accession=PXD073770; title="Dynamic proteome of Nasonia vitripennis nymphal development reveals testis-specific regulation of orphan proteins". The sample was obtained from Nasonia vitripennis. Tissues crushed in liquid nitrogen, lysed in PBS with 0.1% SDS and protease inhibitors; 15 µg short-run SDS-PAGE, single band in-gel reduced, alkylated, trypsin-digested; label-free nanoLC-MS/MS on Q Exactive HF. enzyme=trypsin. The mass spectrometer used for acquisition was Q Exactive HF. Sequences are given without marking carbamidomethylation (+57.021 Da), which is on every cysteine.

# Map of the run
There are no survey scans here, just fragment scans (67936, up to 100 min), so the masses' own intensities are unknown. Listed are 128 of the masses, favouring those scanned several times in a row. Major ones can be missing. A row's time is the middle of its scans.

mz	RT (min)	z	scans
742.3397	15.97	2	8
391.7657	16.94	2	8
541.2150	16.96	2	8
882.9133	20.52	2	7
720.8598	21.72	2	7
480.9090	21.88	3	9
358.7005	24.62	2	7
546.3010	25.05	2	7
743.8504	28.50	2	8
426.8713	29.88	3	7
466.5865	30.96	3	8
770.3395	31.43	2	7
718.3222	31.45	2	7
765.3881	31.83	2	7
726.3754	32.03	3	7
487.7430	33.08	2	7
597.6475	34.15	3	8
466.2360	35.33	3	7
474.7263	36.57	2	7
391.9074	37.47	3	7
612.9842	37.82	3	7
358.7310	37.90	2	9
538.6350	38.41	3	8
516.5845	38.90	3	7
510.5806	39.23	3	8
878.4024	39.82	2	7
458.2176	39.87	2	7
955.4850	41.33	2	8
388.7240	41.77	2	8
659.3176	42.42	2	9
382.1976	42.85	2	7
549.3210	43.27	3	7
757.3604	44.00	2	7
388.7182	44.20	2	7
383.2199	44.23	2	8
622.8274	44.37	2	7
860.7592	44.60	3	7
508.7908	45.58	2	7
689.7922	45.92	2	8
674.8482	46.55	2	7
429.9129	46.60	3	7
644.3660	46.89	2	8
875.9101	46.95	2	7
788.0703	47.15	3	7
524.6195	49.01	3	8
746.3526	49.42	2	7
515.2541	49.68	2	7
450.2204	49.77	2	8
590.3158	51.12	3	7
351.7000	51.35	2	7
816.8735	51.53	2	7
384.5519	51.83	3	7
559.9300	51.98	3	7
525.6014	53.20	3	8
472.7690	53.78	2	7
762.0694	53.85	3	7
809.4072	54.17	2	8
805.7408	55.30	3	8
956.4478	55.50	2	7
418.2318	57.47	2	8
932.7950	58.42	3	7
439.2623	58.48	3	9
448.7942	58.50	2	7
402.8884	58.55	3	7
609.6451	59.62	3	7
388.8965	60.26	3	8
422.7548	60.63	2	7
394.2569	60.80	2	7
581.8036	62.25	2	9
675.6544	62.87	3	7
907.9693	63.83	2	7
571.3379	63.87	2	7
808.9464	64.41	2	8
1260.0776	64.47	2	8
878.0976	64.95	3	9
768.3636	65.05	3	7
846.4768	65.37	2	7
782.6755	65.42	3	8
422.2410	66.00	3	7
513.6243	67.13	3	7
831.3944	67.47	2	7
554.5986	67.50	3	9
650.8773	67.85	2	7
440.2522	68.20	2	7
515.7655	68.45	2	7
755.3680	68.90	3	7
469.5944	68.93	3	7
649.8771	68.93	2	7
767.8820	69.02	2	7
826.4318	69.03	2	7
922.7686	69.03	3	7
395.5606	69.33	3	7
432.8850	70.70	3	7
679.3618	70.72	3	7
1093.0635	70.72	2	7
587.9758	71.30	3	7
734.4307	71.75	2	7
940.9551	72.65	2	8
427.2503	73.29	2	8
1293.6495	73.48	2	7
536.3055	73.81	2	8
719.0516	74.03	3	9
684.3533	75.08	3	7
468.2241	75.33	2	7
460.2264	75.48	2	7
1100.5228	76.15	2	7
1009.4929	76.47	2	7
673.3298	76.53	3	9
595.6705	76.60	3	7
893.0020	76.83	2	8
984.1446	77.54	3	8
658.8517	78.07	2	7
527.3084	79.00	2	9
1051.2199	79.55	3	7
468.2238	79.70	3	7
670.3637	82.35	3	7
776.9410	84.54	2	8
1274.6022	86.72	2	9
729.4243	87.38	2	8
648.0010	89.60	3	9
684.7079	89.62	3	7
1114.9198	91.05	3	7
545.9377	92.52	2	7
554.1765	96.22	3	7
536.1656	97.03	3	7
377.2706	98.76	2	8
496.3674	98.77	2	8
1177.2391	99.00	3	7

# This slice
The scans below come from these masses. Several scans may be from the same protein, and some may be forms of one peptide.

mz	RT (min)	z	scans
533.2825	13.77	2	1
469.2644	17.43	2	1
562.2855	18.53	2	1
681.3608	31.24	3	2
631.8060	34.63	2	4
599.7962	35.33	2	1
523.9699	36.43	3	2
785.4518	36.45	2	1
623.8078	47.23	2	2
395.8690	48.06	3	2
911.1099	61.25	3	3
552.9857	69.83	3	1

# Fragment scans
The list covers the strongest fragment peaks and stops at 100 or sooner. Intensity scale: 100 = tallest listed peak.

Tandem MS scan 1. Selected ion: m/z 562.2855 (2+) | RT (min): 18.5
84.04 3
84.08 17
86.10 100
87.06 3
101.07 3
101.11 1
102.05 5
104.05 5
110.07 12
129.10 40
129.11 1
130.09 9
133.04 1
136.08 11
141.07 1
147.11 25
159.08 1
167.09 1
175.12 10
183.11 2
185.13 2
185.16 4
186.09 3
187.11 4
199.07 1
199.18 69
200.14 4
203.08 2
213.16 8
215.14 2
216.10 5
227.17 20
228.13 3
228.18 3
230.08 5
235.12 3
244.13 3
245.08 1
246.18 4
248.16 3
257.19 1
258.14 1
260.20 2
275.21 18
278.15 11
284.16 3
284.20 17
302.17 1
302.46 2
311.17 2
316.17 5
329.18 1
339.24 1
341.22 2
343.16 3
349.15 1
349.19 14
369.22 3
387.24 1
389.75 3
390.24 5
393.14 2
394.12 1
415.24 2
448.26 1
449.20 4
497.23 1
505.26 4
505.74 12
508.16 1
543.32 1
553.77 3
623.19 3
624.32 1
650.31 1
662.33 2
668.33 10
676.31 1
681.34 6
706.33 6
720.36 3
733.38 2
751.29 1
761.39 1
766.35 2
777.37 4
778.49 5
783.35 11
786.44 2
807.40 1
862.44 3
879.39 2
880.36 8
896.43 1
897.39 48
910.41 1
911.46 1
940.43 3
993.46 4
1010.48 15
Leading candidate: ILNDYDDKK
Confidence in the match: 99%
Source protein: non-specific serine/threonine protein kinase (A0A7M7QMB5)
Fragment assignments:
- 84.08: Imm-K-NH3
- 86.10: Imm-L/I
- 87.06: Imm-N
- 101.11: Imm-K
- 129.10: y1-H2O
- 130.09: y1-NH3
- 136.08: Imm-Y
- 147.11: y1
- 199.18: a2
- 200.14: int LN-CO
- 227.17: b2
- 228.13: int LN
- 230.08: int ND
- 244.13: y4-H2O++
- 257.19: y2-H2O
- 275.21: y2
- 341.22: b3
- 343.16: int LND
- 390.24: y3
- 393.14: int NDY
- 394.12: int DYD
- 449.20: y7++
- 497.23: y8-NH3++
- 505.26: y4
- 505.74: y8++
- 553.77: precursor-NH3++
- 650.31: y5-H2O
- 668.33: y5
- 783.35: y6
- 879.39: y7-H2O
- 880.36: y7-NH3
- 897.39: y7
- 993.46: y8-NH3
- 1010.48: y8

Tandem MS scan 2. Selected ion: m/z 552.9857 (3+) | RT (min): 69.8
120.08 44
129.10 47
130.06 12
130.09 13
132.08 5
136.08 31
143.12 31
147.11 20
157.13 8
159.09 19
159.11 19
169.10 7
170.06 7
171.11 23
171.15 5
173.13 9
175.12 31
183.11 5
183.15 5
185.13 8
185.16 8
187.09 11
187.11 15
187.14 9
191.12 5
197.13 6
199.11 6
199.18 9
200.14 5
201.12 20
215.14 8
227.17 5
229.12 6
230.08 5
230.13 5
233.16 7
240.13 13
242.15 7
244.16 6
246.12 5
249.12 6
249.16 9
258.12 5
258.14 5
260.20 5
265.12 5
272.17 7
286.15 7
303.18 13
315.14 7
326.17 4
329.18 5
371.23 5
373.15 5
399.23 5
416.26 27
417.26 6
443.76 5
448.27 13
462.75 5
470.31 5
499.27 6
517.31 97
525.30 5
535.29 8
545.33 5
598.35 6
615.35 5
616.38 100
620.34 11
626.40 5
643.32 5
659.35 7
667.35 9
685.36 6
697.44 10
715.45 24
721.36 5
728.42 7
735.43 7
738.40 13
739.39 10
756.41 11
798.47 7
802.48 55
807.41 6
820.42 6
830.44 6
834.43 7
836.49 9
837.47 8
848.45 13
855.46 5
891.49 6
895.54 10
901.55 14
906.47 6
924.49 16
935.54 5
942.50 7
Leading candidate: EKWQLAVSVVTLQR
Confidence in the match: 99%
Source protein: non-specific serine/threonine protein kinase (A0A7M7QMB5)
Fragment assignments:
- 143.12: int AV-CO
- 157.13: int LA-CO
- 159.09: Imm-W
- 159.11: int VS-CO
- 169.10: int VS-H2O
- 171.11: int AV
- 173.13: int VT-CO
- 175.12: y1
- 183.11: int VT-H2O
- 185.13: int LA
- 187.11: int VS
- 187.14: int TL-CO
- 197.13: int TL-H2O
- 201.12: int VT
- 215.14: int TL
- 240.13: b2-H2O
- 242.15: int QL
- 258.14: b2
- 286.15: y2-NH3
- 303.18: y2
- 315.14: int WQ
- 399.23: y3-NH3
- 416.26: y3
- 462.75: b8-H2O++
- 517.31: y4
- 616.38: y5
- 667.35: b5-H2O
- 685.36: b5
- 697.44: y6-H2O
- 715.45: y6
- 738.40: b6-H2O
- 756.41: b6
- 802.48: y7
- 837.47: b7-H2O
- 901.55: y8
- 924.49: b8-H2O
- 942.50: b8

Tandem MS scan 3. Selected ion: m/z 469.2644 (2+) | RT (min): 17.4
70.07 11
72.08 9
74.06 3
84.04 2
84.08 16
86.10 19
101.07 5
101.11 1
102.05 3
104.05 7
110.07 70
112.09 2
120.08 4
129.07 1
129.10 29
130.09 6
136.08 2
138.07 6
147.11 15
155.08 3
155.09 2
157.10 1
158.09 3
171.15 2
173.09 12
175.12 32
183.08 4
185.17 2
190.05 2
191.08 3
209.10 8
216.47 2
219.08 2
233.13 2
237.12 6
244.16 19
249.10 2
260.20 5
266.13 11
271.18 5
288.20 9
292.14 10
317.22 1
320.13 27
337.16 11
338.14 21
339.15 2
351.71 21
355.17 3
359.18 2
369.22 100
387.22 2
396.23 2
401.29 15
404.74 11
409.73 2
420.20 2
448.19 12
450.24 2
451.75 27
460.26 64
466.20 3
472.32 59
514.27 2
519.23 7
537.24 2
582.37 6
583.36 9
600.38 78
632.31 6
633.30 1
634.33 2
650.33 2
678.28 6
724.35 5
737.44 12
Leading candidate: EAHQALLR
Confidence in the match: 99%
Source protein: non-specific serine/threonine protein kinase (A0A7M7QMB5)
Fragment assignments:
- 84.04: Imm-E-H2O
- 86.10: Imm-L/I
- 101.07: Imm-Q
- 102.05: a1
- 110.07: Imm-H
- 112.09: Imm-R-NH3
- 158.09: y1-NH3
- 173.09: a2
- 175.12: y1
- 183.08: b2-H2O
- 209.10: int AH
- 266.13: int HQ
- 271.18: y2-NH3
- 288.20: y2
- 320.13: b3-H2O
- 337.16: int AHQ
- 338.14: b3
- 369.22: y6++
- 396.23: y7-NH3++
- 401.29: y3
- 404.74: y7++
- 448.19: b4-H2O
- 450.24: int HQAL
- 460.26: precursor-H2O++
- 466.20: b4
- 472.32: y4
- 519.23: b5-H2O
- 537.24: b5
- 583.36: y5-NH3
- 600.38: y5
- 632.31: b6-H2O
- 633.30: b6-NH3
- 650.33: b6
- 737.44: y6

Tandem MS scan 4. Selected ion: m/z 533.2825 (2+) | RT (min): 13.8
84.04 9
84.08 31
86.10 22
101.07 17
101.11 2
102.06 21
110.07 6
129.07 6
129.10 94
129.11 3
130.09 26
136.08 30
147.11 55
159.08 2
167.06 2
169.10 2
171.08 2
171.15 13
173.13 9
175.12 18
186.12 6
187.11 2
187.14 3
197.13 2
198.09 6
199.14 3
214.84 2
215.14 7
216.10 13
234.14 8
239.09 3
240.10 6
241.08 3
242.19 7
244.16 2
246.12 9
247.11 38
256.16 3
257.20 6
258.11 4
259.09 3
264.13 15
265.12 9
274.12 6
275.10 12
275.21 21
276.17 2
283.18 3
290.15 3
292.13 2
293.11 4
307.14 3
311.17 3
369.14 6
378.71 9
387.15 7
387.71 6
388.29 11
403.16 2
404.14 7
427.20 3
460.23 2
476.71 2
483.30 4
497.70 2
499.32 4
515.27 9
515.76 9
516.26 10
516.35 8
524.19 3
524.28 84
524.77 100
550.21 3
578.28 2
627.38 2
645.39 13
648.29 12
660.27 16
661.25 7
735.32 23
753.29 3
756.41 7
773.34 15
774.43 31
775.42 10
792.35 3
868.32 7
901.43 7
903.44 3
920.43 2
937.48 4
Leading candidate: QYEEQLKK
Confidence in the match: 99%
Source protein: non-specific serine/threonine protein kinase (A0A7M7QMB5)
Fragment assignments:
- 84.04: Imm-E-H2O
- 84.08: Imm-K-NH3
- 86.10: Imm-L/I
- 101.07: a1
- 101.11: Imm-K
- 102.06: Imm-E
- 129.10: y1-H2O
- 130.09: y1-NH3
- 136.08: Imm-Y
- 147.11: y1
- 240.10: int EQ-H2O
- 241.08: int EE-H2O
- 242.19: int LK
- 257.20: y2-H2O
- 258.11: int EQ
- 259.09: int EE
- 264.13: a2
- 265.12: int YE-CO
- 274.12: b2-H2O
- 275.10: b2-NH3
- 275.21: y2
- 292.13: b2
- 293.11: int YE
- 369.14: int EEQ-H2O
- 378.71: y6-H2O++
- 387.15: int EEQ
- 387.71: y6++
- 388.29: y3
- 403.16: b3-H2O
- 404.14: b3-NH3
- 460.23: b7++
- 499.32: y4-NH3
- 516.35: y4
- 524.28: precursor-H2O++
- 524.77: precursor-NH3++
- 550.21: b4
- 627.38: y5-H2O
- 645.39: y5
- 660.27: b5-H2O
- 661.25: b5-NH3
- 773.34: b6-H2O
- 774.43: y6
- 901.43: b7-H2O

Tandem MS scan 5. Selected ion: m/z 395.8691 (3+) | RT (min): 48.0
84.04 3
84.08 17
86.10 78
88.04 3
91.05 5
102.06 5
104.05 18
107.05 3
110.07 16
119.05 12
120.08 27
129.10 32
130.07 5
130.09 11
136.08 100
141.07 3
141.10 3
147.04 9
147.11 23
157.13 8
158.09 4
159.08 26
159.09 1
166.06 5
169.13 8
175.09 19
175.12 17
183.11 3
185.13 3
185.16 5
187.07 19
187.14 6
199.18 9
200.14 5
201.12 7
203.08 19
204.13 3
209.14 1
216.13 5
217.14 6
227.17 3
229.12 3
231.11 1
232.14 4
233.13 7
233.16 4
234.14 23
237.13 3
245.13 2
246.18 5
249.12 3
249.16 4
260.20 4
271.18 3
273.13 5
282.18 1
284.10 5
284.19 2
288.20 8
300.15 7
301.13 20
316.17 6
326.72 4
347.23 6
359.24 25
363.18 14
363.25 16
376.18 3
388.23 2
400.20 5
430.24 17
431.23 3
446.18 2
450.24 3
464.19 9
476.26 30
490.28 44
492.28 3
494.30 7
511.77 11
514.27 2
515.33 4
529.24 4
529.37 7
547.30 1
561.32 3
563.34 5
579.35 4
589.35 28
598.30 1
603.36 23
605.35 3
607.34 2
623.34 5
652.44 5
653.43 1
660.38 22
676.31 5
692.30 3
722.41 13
Leading candidate: YYHVEFLSK
Confidence in the match: 99%
Source protein: non-specific serine/threonine protein kinase (A0A7M7QMB5)
Fragment assignments:
- 84.04: Imm-E-H2O
- 84.08: Imm-K-NH3
- 86.10: Imm-L/I
- 102.06: Imm-E
- 110.07: Imm-H
- 120.08: Imm-F
- 129.10: y1-H2O
- 130.09: y1-NH3
- 136.08: Imm-Y
- 147.11: y1
- 216.13: y2-H2O
- 234.14: y2
- 347.23: y3
- 376.18: int VEF
- 400.20: int YHV
- 430.24: y7++
- 446.18: b3-H2O
- 464.19: b3
- 494.30: y4
- 511.77: y8++
- 529.24: int YHVE
- 623.34: y5
- 692.30: b5
- 722.41: y6

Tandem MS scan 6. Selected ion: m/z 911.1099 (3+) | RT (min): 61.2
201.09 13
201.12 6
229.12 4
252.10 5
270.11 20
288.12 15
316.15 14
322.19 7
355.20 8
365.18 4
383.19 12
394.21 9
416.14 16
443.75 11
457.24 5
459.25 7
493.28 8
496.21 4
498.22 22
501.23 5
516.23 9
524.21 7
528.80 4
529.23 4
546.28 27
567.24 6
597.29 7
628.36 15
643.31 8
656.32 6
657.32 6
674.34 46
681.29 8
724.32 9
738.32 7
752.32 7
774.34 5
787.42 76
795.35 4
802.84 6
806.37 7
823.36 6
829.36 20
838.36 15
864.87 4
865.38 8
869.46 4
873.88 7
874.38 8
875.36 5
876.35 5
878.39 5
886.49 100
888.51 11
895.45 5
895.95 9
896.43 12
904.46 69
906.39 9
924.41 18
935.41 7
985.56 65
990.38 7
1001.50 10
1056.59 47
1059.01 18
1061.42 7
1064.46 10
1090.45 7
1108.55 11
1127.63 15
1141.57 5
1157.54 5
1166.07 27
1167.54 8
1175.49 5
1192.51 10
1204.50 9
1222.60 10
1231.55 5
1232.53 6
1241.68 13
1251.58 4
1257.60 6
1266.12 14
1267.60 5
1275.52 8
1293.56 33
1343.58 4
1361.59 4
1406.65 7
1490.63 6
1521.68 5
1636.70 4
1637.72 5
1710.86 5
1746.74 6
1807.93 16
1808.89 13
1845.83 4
Leading candidate: EASLDVDGHPPNEENAAVVIQSHFR
Confidence in the match: 99%
Source protein: non-specific serine/threonine protein kinase (A0A7M7QMB5)
Fragment assignments:
- 201.09: b2
- 201.12: int SL
- 229.12: int LD
- 270.11: b3-H2O
- 288.12: b3
- 316.15: int SLD
- 322.19: y2
- 383.19: b4-H2O
- 394.21: y6++
- 443.75: y7++
- 459.25: y3
- 493.28: y8++
- 498.22: b5-H2O
- 516.23: b5
- 528.80: y9++
- 546.28: y4
- 567.24: int PPNEE
- 597.29: b6-H2O
- 656.32: y5-H2O
- 674.34: y5
- 681.29: int PPNEEN
- 787.42: y6
- 802.84: b15++
- 829.36: b16-H2O++
- 838.36: b16++
- 864.87: b17-H2O++
- 865.38: b17-H2O++ iso1
- 869.46: y7-NH3
- 873.88: b17++
- 874.38: b17++ iso1
- 886.49: y7
- 895.45: y16-H2O++
- 895.95: y16-NH3++
- 904.46: y16++
- 906.39: b9-H2O
- 924.41: b9
- 985.56: y8
- 1001.50: y18++
- 1056.59: y9
- 1059.01: y19++
- 1108.55: y20++
- 1127.63: y10
- 1157.54: y21-NH3++
- 1166.07: y21++
- 1222.60: y22++
- 1241.68: y11
- 1257.60: y23-NH3++
- 1266.12: y23++
- 1343.58: b13-H2O
- 1361.59: b13
- 1490.63: b14
- 1710.86: y15
- 1746.74: b17
- 1845.83: b18
Likely interfering peptide: NADDITQEEYGEFYK (2+), giving b4 416.14, y3 457.24, b5 529.23, y5 643.31, y6 806.37, y7 935.41, y8 1064.46, y9 1192.51, y10 1293.56, y11 1406.65, y12 1521.68, y13 1636.70

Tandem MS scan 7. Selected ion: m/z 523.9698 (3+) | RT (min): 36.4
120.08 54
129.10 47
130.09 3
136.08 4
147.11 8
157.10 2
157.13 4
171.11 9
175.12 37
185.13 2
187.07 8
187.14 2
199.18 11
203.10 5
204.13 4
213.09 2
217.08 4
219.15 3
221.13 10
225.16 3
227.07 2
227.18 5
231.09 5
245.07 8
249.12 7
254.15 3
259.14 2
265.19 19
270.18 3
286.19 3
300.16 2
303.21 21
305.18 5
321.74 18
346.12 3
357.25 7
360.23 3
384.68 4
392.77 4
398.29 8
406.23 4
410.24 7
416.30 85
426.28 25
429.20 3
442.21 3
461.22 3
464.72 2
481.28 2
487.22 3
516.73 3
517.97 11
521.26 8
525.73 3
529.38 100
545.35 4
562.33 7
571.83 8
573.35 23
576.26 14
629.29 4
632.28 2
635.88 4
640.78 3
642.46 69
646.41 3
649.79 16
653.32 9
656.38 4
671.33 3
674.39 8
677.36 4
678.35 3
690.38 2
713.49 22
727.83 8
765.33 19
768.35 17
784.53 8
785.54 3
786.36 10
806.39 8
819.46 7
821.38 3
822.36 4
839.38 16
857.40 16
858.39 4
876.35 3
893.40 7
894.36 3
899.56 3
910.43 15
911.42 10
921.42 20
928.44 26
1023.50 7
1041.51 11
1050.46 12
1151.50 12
Leading candidate: EGLKNEDAALIIKR
Confidence in the match: 99%
Source protein: non-specific serine/threonine protein kinase (A0A7M7QMB5)
Fragment assignments:
- 157.13: int AL-CO
- 171.11: int GL
- 175.12: y1
- 185.13: int AL
- 187.07: b2
- 199.18: int LI-CO
- 217.08: int ED-CO
- 227.07: int ED-H2O
- 227.18: int LI
- 245.07: int ED
- 265.19: y4++
- 286.19: y2-NH3
- 300.16: b3
- 303.21: y2
- 321.74: y5++
- 357.25: y6++
- 384.68: b7-H2O++
- 392.77: y7++
- 398.29: y3-H2O
- 410.24: b4-H2O
- 416.30: y3
- 429.20: b8++
- 464.72: b9++
- 487.22: int KNED
- 517.97: precursor-H2O+++
- 521.26: b10++
- 529.38: y4
- 571.83: y10++
- 635.88: y11++
- 642.46: y5
- 653.32: b6-H2O
- 671.33: b6
- 713.49: y6
- 768.35: b7-H2O
- 784.53: y7
- 786.36: b7
- 839.38: b8-H2O
- 857.40: b8
- 899.56: y8
- 910.43: b9-H2O
- 911.42: b9-NH3
- 928.44: b9
- 1023.50: b10-H2O
- 1041.51: b10
Likely interfering peptide: RIGVFTEDEDTTGK (3+), giving y1 147.11, y2 204.13, y3 305.18, y4 406.23, b4 426.28, b5 573.35, b6 674.39, y7 765.33, y8 894.36

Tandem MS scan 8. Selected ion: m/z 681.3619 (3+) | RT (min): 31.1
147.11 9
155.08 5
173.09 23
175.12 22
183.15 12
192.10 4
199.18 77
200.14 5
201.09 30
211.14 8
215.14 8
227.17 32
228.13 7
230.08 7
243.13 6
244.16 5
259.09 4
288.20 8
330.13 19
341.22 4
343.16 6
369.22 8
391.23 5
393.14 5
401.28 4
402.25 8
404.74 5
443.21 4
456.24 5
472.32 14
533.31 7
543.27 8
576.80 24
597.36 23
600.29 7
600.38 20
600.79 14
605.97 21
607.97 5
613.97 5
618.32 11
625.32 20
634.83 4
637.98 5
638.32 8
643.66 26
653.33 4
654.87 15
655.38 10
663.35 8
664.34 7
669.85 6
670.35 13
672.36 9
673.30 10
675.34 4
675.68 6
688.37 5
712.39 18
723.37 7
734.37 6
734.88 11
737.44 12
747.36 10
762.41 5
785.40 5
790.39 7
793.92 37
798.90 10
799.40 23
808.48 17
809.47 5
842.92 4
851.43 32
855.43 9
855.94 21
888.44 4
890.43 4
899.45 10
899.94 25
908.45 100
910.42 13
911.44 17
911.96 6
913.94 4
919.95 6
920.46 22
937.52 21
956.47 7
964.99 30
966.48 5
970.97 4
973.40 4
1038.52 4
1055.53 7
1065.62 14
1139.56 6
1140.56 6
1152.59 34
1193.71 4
Relative to scan 1, the neutral mass is about 918.51 Da heavier. The peaks in common include scan 1's b2 and b3. Shifted by that mass, divided by the ion's charge: scan 1's y1 to 1065.62 (y9 here), y2 to 1193.71 (y10 here), y7++ to 908.45 (y15++ here), y8++ to 964.99 (y16++ here).
Leading candidate: ILNDYDDKKEAHQALLR
Confidence in the match: 99%
Source protein: non-specific serine/threonine protein kinase (A0A7M7QMB5)
Fragment assignments:
- 173.09: int EA-CO
- 175.12: y1
- 199.18: a2
- 200.14: int LN-CO
- 201.09: int EA
- 227.17: b2
- 228.13: int LN
- 230.08: int ND
- 288.20: y2
- 341.22: b3
- 343.16: int LND
- 369.22: y6++
- 393.14: int NDY
- 401.28: y3
- 404.74: y7++
- 456.24: b4
- 472.32: y4
- 533.31: y9++
- 597.36: y10++
- 600.38: y5
- 605.97: y15+++
- 643.66: y16+++
- 654.87: y11++
- 675.68: precursor-NH3+++
- 712.39: y12++
- 737.44: y6
- 785.40: y13-NH3++
- 793.92: y13++
- 808.48: y7
- 842.92: y14-NH3++
- 851.43: y14++
- 899.45: y15-H2O++
- 899.94: y15-NH3++
- 908.45: y15++
- 937.52: y8
- 956.47: y16-NH3++
- 964.99: y16++
- 1065.62: y9
- 1193.71: y10

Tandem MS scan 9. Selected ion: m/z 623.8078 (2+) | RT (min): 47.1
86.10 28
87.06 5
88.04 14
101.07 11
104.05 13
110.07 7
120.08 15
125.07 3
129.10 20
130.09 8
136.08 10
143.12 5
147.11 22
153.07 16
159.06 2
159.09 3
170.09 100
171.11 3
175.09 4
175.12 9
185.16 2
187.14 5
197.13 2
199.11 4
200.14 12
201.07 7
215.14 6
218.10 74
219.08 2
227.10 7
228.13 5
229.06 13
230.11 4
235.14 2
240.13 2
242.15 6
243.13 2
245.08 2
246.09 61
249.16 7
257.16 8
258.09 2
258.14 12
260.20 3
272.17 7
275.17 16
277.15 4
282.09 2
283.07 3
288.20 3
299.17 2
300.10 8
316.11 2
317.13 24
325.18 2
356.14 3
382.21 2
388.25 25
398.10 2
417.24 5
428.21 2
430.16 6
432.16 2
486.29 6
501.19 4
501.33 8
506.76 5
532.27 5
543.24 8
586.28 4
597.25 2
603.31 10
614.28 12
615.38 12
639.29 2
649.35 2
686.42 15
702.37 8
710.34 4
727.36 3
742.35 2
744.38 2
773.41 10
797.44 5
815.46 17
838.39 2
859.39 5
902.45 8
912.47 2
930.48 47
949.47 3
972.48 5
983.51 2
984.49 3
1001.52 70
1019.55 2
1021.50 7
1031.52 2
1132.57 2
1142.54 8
Leading candidate: NMADEANILQK
Confidence in the match: 99%
Source protein: non-specific serine/threonine protein kinase (A0A7M7QMB5)
Fragment assignments:
- 86.10: Imm-L/I
- 87.06: a1
- 88.04: Imm-D
- 101.07: Imm-Q
- 104.05: Imm-M
- 129.10: y1-H2O
- 130.09: y1-NH3
- 147.11: y1
- 200.14: int NI-CO
- 218.10: a2
- 228.13: int NI
- 229.06: b2-NH3
- 242.15: int LQ
- 245.08: int DE
- 246.09: b2
- 257.16: y2-H2O
- 258.14: y2-NH3
- 275.17: y2
- 299.17: int ANI
- 300.10: b3-NH3
- 316.11: int ADE
- 317.13: b3
- 388.25: y3
- 428.21: int EANI
- 430.16: int DEAN
- 432.16: b4
- 501.33: y4
- 615.38: y5
- 686.42: y6
- 797.44: y7-H2O
- 815.46: y7
- 912.47: y8-H2O
- 930.48: y8
- 983.51: y9-H2O
- 984.49: y9-NH3
- 1001.52: y9
- 1132.57: y10
Likely interfering peptide: LTQEAVADLER (2+), giving y1 175.12, b2 215.14, y3 417.24, y4 532.27, y5 603.31, y6 702.37, y7 773.41

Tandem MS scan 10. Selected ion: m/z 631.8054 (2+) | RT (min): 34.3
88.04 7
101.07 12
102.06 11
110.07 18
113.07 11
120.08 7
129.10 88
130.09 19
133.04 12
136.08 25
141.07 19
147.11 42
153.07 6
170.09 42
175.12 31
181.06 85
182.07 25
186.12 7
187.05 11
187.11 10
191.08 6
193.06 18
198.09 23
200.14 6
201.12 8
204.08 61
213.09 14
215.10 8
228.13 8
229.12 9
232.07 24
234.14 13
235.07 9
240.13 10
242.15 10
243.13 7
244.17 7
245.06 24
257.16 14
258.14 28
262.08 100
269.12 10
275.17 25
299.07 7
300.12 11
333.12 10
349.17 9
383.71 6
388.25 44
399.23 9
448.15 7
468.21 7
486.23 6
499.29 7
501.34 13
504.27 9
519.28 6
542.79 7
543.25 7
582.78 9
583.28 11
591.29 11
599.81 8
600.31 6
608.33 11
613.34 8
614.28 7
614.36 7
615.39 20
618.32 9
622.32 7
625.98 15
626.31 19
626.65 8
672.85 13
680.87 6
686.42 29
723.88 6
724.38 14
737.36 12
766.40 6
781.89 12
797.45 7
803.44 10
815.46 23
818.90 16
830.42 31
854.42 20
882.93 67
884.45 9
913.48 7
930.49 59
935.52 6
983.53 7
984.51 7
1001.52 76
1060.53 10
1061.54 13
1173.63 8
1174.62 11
Relative to scan 9, this peptide measures about 16.00 Da heavier. Shared peaks include that scan's y2, y3, y4, y5, y6, y7, y8 and y9. Shifted by that mass: that scan's b2 to 262.08, b3 to 333.12, b4 to 448.15.
Leading candidate: NM[+15.9949]ADEANILQK
Confidence in the match: 99%
Source protein: non-specific serine/threonine protein kinase (A0A7M7QMB5)
Fragment assignments:
- 88.04: Imm-D
- 101.07: Imm-Q
- 102.06: Imm-E
- 129.10: y1-H2O
- 130.09: y1-NH3
- 147.11: y1
- 198.09: b2-CH4SO
- 245.06: b2-NH3
- 257.16: y2-H2O
- 258.14: y2-NH3
- 262.08: b2
- 269.12: b3-CH4SO
- 275.17: y2
- 333.12: b3
- 388.25: y3
- 399.23: y7-H2O++
- 448.15: b4
- 501.34: y4
- 615.39: y5
- 686.42: y6
- 797.45: y7-H2O
- 815.46: y7
- 930.49: y8
- 1001.52: y9
Likely interfering peptide: CAPDSSVIEQGKNESLR (3+), giving y1 175.12, b2 232.07, y4 504.27, y5 618.32, y7 803.44, y9 1060.53

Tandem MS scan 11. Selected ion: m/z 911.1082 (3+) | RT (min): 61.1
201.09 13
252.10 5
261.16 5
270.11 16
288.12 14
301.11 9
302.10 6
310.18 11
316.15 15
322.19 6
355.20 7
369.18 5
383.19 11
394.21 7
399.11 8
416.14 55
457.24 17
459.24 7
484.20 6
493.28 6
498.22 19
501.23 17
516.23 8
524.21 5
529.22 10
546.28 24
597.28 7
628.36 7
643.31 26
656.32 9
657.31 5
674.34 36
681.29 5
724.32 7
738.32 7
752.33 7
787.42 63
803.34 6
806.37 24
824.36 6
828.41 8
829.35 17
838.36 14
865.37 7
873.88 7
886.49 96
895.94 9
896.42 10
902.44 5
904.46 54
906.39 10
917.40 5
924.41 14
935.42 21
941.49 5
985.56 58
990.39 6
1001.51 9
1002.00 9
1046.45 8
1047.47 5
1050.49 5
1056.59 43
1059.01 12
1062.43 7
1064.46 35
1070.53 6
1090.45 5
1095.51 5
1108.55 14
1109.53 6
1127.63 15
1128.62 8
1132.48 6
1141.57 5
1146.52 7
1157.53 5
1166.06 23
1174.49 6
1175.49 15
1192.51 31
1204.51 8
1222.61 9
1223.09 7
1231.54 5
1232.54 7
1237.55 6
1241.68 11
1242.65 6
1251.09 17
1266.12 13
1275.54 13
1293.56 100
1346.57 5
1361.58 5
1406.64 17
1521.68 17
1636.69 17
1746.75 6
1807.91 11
Same precursor as scan 6 and at about the same time. Shared peaks include scan 6's y11, y16++, y18++, y19++, y20++, y21++, y22++ and y23++.
Leading candidate: EASLDVDGHPPNEENAAVVIQSHFR
Confidence in the match: 99%
Source protein: non-specific serine/threonine protein kinase (A0A7M7QMB5)
Fragment assignments:
- 201.09: b2
- 270.11: b3-H2O
- 288.12: b3
- 316.15: int SLD
- 322.19: y2
- 383.19: b4-H2O
- 394.21: y6++
- 459.24: y3
- 493.28: y8++
- 498.22: b5-H2O
- 516.23: b5
- 546.28: y4
- 597.28: b6-H2O
- 656.32: y5-H2O
- 657.31: y5-NH3
- 674.34: y5
- 681.29: int PPNEEN
- 787.42: y6
- 829.35: b16-H2O++
- 838.36: b16++
- 865.37: b17-NH3++
- 873.88: b17++
- 886.49: y7
- 895.94: y16-NH3++
- 904.46: y16++
- 906.39: b9-H2O
- 924.41: b9
- 985.56: y8
- 1001.51: y18++
- 1050.49: y19-NH3++
- 1056.59: y9
- 1059.01: y19++
- 1108.55: y20++
- 1127.63: y10
- 1157.53: y21-NH3++
- 1166.06: y21++
- 1222.61: y22++
- 1232.54: b12
- 1241.68: y11
- 1266.12: y23++
- 1361.58: b13
- 1746.75: b17
- 1807.91: y16
Likely interfering peptide: NADDITQEEYGEFYK (2+), giving b3 301.11, y2 310.18, b4 416.14, y3 457.24, b5 529.22, y5 643.31, y6 806.37, y7 935.42, y8 1064.46, y9 1192.51, y10 1293.56, y11 1406.64, y12 1521.68, y13 1636.69

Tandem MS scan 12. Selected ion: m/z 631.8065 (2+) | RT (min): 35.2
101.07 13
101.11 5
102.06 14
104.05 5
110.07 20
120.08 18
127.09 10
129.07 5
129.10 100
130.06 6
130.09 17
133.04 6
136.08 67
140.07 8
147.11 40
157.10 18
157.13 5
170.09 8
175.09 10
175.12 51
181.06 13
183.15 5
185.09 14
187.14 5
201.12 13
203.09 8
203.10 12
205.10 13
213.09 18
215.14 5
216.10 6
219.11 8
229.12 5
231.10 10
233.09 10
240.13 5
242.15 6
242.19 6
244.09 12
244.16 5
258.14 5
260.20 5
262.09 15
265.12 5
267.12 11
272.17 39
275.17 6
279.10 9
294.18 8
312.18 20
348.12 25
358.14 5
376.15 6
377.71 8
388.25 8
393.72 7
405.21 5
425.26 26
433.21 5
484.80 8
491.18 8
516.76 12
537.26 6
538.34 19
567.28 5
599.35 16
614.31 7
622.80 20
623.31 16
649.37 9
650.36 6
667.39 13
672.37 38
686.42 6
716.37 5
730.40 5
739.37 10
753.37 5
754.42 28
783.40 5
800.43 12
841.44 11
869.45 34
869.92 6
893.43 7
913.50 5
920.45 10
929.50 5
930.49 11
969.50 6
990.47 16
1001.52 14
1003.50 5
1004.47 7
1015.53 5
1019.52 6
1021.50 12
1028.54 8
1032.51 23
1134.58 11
The same precursor as scan 10. The peaks in common include scan 10's b2, y1, y2, y3, y6, y8 and y9.
Leading candidate: NM[+15.9949]ADEANILQK
Confidence in the match: 90%
Source protein: non-specific serine/threonine protein kinase (A0A7M7QMB5)
Fragment assignments:
- 101.07: Imm-Q
- 101.11: Imm-K
- 102.06: Imm-E
- 104.05: Imm-M
- 129.10: y1-H2O
- 130.09: y1-NH3
- 147.11: y1
- 258.14: y2-NH3
- 262.09: b2
- 275.17: y2
- 388.25: y3
- 622.80: precursor-H2O++
- 686.42: y6
- 930.49: y8
- 1001.52: y9
Likely interfering peptide: KLQNEIDQFK (2+), giving b2 242.19, y2 294.18, y4 537.26, b7 841.44, y7 893.43, b8 969.50, y8 1021.50, y9 1134.58

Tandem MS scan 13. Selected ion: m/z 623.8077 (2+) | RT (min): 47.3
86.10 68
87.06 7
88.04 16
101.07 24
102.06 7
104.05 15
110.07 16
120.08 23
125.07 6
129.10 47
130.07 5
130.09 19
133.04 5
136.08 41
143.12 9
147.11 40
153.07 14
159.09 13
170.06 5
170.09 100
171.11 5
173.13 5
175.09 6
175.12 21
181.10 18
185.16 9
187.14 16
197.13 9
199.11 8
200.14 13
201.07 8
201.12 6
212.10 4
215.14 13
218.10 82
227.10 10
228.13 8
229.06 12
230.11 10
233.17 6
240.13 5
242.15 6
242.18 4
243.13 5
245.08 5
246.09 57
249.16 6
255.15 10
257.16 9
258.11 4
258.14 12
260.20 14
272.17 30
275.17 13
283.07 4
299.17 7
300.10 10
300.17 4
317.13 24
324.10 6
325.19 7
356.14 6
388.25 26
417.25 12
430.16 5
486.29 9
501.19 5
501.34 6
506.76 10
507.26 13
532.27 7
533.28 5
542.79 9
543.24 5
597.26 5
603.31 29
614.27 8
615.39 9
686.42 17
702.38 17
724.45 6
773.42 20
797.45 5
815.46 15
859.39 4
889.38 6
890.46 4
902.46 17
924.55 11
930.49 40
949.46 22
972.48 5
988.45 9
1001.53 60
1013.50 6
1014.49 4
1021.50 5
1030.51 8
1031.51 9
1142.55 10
The same precursor as scan 9 and at about the same time. Recurring here: that scan's y1, y2, y3, y4, y6, y7, y8 and y9.
Leading candidate: NMADEANILQK
Confidence in the match: 99%
Source protein: non-specific serine/threonine protein kinase (A0A7M7QMB5)
Fragment assignments:
- 86.10: Imm-L/I
- 87.06: a1
- 88.04: Imm-D
- 101.07: Imm-Q
- 102.06: Imm-E
- 104.05: Imm-M
- 129.10: y1-H2O
- 130.09: y1-NH3
- 147.11: y1
- 218.10: a2
- 229.06: b2-NH3
- 246.09: b2
- 257.16: y2-H2O
- 258.14: y2-NH3
- 275.17: y2
- 299.17: int ANI
- 300.10: b3-NH3
- 317.13: b3
- 388.25: y3
- 430.16: int DEAN
- 501.34: y4
- 686.42: y6
- 797.45: y7-H2O
- 815.46: y7
- 930.49: y8
- 1001.53: y9
Likely interfering peptide: LTQEAVADLER (2+), giving y1 175.12, b2 215.14, y3 417.25, y4 532.27, y5 603.31, y6 702.38, y7 773.42, y8 902.46, y9 1030.51

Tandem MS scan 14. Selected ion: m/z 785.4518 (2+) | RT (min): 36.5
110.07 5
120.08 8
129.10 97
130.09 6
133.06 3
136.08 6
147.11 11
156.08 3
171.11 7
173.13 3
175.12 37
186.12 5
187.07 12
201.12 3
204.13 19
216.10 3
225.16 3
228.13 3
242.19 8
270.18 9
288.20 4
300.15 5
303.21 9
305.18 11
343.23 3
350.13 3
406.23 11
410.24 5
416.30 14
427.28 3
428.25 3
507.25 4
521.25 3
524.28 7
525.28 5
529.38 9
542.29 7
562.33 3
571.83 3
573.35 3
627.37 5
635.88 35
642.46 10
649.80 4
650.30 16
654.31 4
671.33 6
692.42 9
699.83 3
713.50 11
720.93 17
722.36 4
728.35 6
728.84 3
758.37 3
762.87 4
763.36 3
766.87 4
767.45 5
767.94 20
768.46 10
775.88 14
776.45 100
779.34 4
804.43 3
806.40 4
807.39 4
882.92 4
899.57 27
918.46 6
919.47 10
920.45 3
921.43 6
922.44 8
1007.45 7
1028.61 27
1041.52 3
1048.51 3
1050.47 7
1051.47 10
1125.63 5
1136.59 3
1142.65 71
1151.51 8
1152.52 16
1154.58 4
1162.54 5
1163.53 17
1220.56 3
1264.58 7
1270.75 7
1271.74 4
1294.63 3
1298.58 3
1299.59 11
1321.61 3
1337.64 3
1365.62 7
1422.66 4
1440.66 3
The same neutral mass as scan 7, at another charge and at about the same time. Shared peaks include that scan's y2, y3, y4, y5, y6, y8, y10++ and y11++.
Leading candidate: EGLKNEDAALIIKR
Confidence in the match: 99%
Source protein: non-specific serine/threonine protein kinase (A0A7M7QMB5)
Fragment assignments:
- 171.11: int GL
- 175.12: y1
- 187.07: b2
- 242.19: int LK
- 300.15: b3
- 303.21: y2
- 410.24: b4-H2O
- 416.30: y3
- 428.25: b4
- 524.28: b5-H2O
- 529.38: y4
- 542.29: b5
- 571.83: y10++
- 627.37: y11-NH3++
- 635.88: y11++
- 642.46: y5
- 654.31: b6-NH3
- 671.33: b6
- 692.42: y12++
- 713.50: y6
- 720.93: y13++
- 776.45: precursor-H2O++
- 899.57: y8
- 1028.61: y9
- 1041.52: b10
- 1125.63: y10-NH3
- 1136.59: b11-H2O
- 1142.65: y10
- 1270.75: y11
Likely interfering peptide: RIGVFTEDEDTTGK (2+), giving y1 147.11, y2 204.13, y3 305.18, y4 406.23, y5 521.25, b5 573.35, y6 650.30, b10 1162.54

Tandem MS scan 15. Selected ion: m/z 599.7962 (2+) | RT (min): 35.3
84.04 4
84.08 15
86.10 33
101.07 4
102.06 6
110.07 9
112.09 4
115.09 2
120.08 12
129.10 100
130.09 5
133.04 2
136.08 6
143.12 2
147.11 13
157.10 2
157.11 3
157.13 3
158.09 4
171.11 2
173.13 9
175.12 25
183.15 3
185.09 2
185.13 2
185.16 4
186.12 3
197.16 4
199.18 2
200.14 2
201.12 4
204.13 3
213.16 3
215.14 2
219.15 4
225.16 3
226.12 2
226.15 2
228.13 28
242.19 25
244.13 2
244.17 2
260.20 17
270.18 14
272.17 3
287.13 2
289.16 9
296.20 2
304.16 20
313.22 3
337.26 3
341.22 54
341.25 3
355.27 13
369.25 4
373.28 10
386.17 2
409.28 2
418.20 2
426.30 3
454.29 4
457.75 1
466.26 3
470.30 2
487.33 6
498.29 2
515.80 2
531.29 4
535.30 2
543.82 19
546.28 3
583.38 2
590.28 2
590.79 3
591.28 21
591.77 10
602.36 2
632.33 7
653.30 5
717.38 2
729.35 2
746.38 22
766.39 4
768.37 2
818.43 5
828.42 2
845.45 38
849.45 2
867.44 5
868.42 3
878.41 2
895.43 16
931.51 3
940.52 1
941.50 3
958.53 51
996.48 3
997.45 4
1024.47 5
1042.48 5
Leading candidate: RFGYELEER
Confidence in the match: 99%
Source protein: non-specific serine/threonine protein kinase (A0A7M7QMB5)
Fragment assignments:
- 84.04: Imm-E-H2O
- 86.10: Imm-L/I
- 102.06: Imm-E
- 112.09: Imm-R-NH3
- 120.08: Imm-F
- 136.08: Imm-Y
- 157.11: y1-H2O
- 158.09: y1-NH3
- 175.12: y1
- 287.13: y2-NH3
- 304.16: y2
- 546.28: y4
- 590.79: precursor-H2O++
- 591.28: precursor-NH3++
- 653.30: b5
- 766.39: b6
- 867.44: a7
- 878.41: b7-NH3
- 895.43: b7
- 996.48: a8
- 1024.47: b8
- 1042.48: y8
Likely interfering peptide: IKIVNTLENR (2+), giving b2 242.19, y2 289.16, b3 355.27, y3 418.20, y4 531.29, y5 632.33, y6 746.38, y7 845.45, y8 958.53

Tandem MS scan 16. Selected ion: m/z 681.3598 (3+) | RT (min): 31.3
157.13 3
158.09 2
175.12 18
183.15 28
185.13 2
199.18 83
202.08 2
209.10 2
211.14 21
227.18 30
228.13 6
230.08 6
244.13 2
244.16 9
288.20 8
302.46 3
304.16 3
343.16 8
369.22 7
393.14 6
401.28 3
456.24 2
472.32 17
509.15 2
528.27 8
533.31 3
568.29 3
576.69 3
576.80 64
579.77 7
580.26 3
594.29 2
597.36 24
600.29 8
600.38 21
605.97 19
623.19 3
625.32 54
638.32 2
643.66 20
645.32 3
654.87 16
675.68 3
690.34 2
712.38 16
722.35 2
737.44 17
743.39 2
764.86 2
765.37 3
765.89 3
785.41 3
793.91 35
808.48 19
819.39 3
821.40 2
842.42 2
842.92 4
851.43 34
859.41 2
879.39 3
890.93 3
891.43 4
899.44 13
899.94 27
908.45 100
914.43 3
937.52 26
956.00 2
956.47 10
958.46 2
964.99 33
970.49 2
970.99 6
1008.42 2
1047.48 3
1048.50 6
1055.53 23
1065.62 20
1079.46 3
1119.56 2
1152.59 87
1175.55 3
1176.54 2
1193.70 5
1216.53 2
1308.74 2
The same precursor as scan 8 and at about the same time. Recurring here: scan 8's y11++, y12++, y13++, y14++, y15++, y15+++, y16++ and y16+++.
Leading candidate: ILNDYDDKKEAHQALLR
Confidence in the match: 99%
Source protein: non-specific serine/threonine protein kinase (A0A7M7QMB5)
Fragment assignments:
- 157.13: int AL-CO
- 158.09: y1-NH3
- 175.12: y1
- 185.13: int AL
- 199.18: a2
- 202.08: int ND-CO
- 209.10: int AH
- 227.18: b2
- 228.13: int LN
- 230.08: int ND
- 244.13: int DK
- 288.20: y2
- 343.16: int LND
- 369.22: y6++
- 393.14: int NDY
- 401.28: y3
- 456.24: b4
- 472.32: y4
- 509.15: int DYDD
- 533.31: y9++
- 597.36: y10++
- 600.38: y5
- 605.97: y15+++
- 643.66: y16+++
- 654.87: y11++
- 675.68: precursor-NH3+++
- 712.38: y12++
- 737.44: y6
- 785.41: y13-NH3++
- 793.91: y13++
- 808.48: y7
- 821.40: b14++
- 842.42: y14-H2O++
- 842.92: y14-NH3++
- 851.43: y14++
- 899.44: y15-H2O++
- 899.94: y15-NH3++
- 908.45: y15++
- 937.52: y8
- 956.00: y16-H2O++
- 956.47: y16-NH3++
- 964.99: y16++
- 1065.62: y9
- 1193.70: y10
- 1308.74: y11

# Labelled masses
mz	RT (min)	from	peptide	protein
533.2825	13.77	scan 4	QYEEQLKK	non-specific serine/threonine protein kinase (A0A7M7QMB5)
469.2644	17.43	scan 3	EAHQALLR	non-specific serine/threonine protein kinase (A0A7M7QMB5)
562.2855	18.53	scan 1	ILNDYDDKK	non-specific serine/threonine protein kinase (A0A7M7QMB5)
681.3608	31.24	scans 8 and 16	ILNDYDDKKEAHQALLR	non-specific serine/threonine protein kinase (A0A7M7QMB5)
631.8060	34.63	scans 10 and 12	NM[+15.9949]ADEANILQK	non-specific serine/threonine protein kinase (A0A7M7QMB5)
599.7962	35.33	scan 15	RFGYELEER	non-specific serine/threonine protein kinase (A0A7M7QMB5)
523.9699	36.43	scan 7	EGLKNEDAALIIKR	non-specific serine/threonine protein kinase (A0A7M7QMB5)
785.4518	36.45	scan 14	EGLKNEDAALIIKR	non-specific serine/threonine protein kinase (A0A7M7QMB5)
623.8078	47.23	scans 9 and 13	NMADEANILQK	non-specific serine/threonine protein kinase (A0A7M7QMB5)
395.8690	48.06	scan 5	YYHVEFLSK	non-specific serine/threonine protein kinase (A0A7M7QMB5)
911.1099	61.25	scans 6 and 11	EASLDVDGHPPNEENAAVVIQSHFR	non-specific serine/threonine protein kinase (A0A7M7QMB5)
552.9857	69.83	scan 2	EKWQLAVSVVTLQR	non-specific serine/threonine protein kinase (A0A7M7QMB5)

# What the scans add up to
- Scans 1, 2, 3, 4, 5, 6, 7, 8, 9, 10, 11, 12, 13, 14, 15 and 16: 10 peptides of non-specific serine/threonine protein kinase (A0A7M7QMB5). These scans cover residues 1052-1068, 1088-1101, 1120-1130, 1144-1168, 1175-1183 and 1187-1217 of its 1431 residues.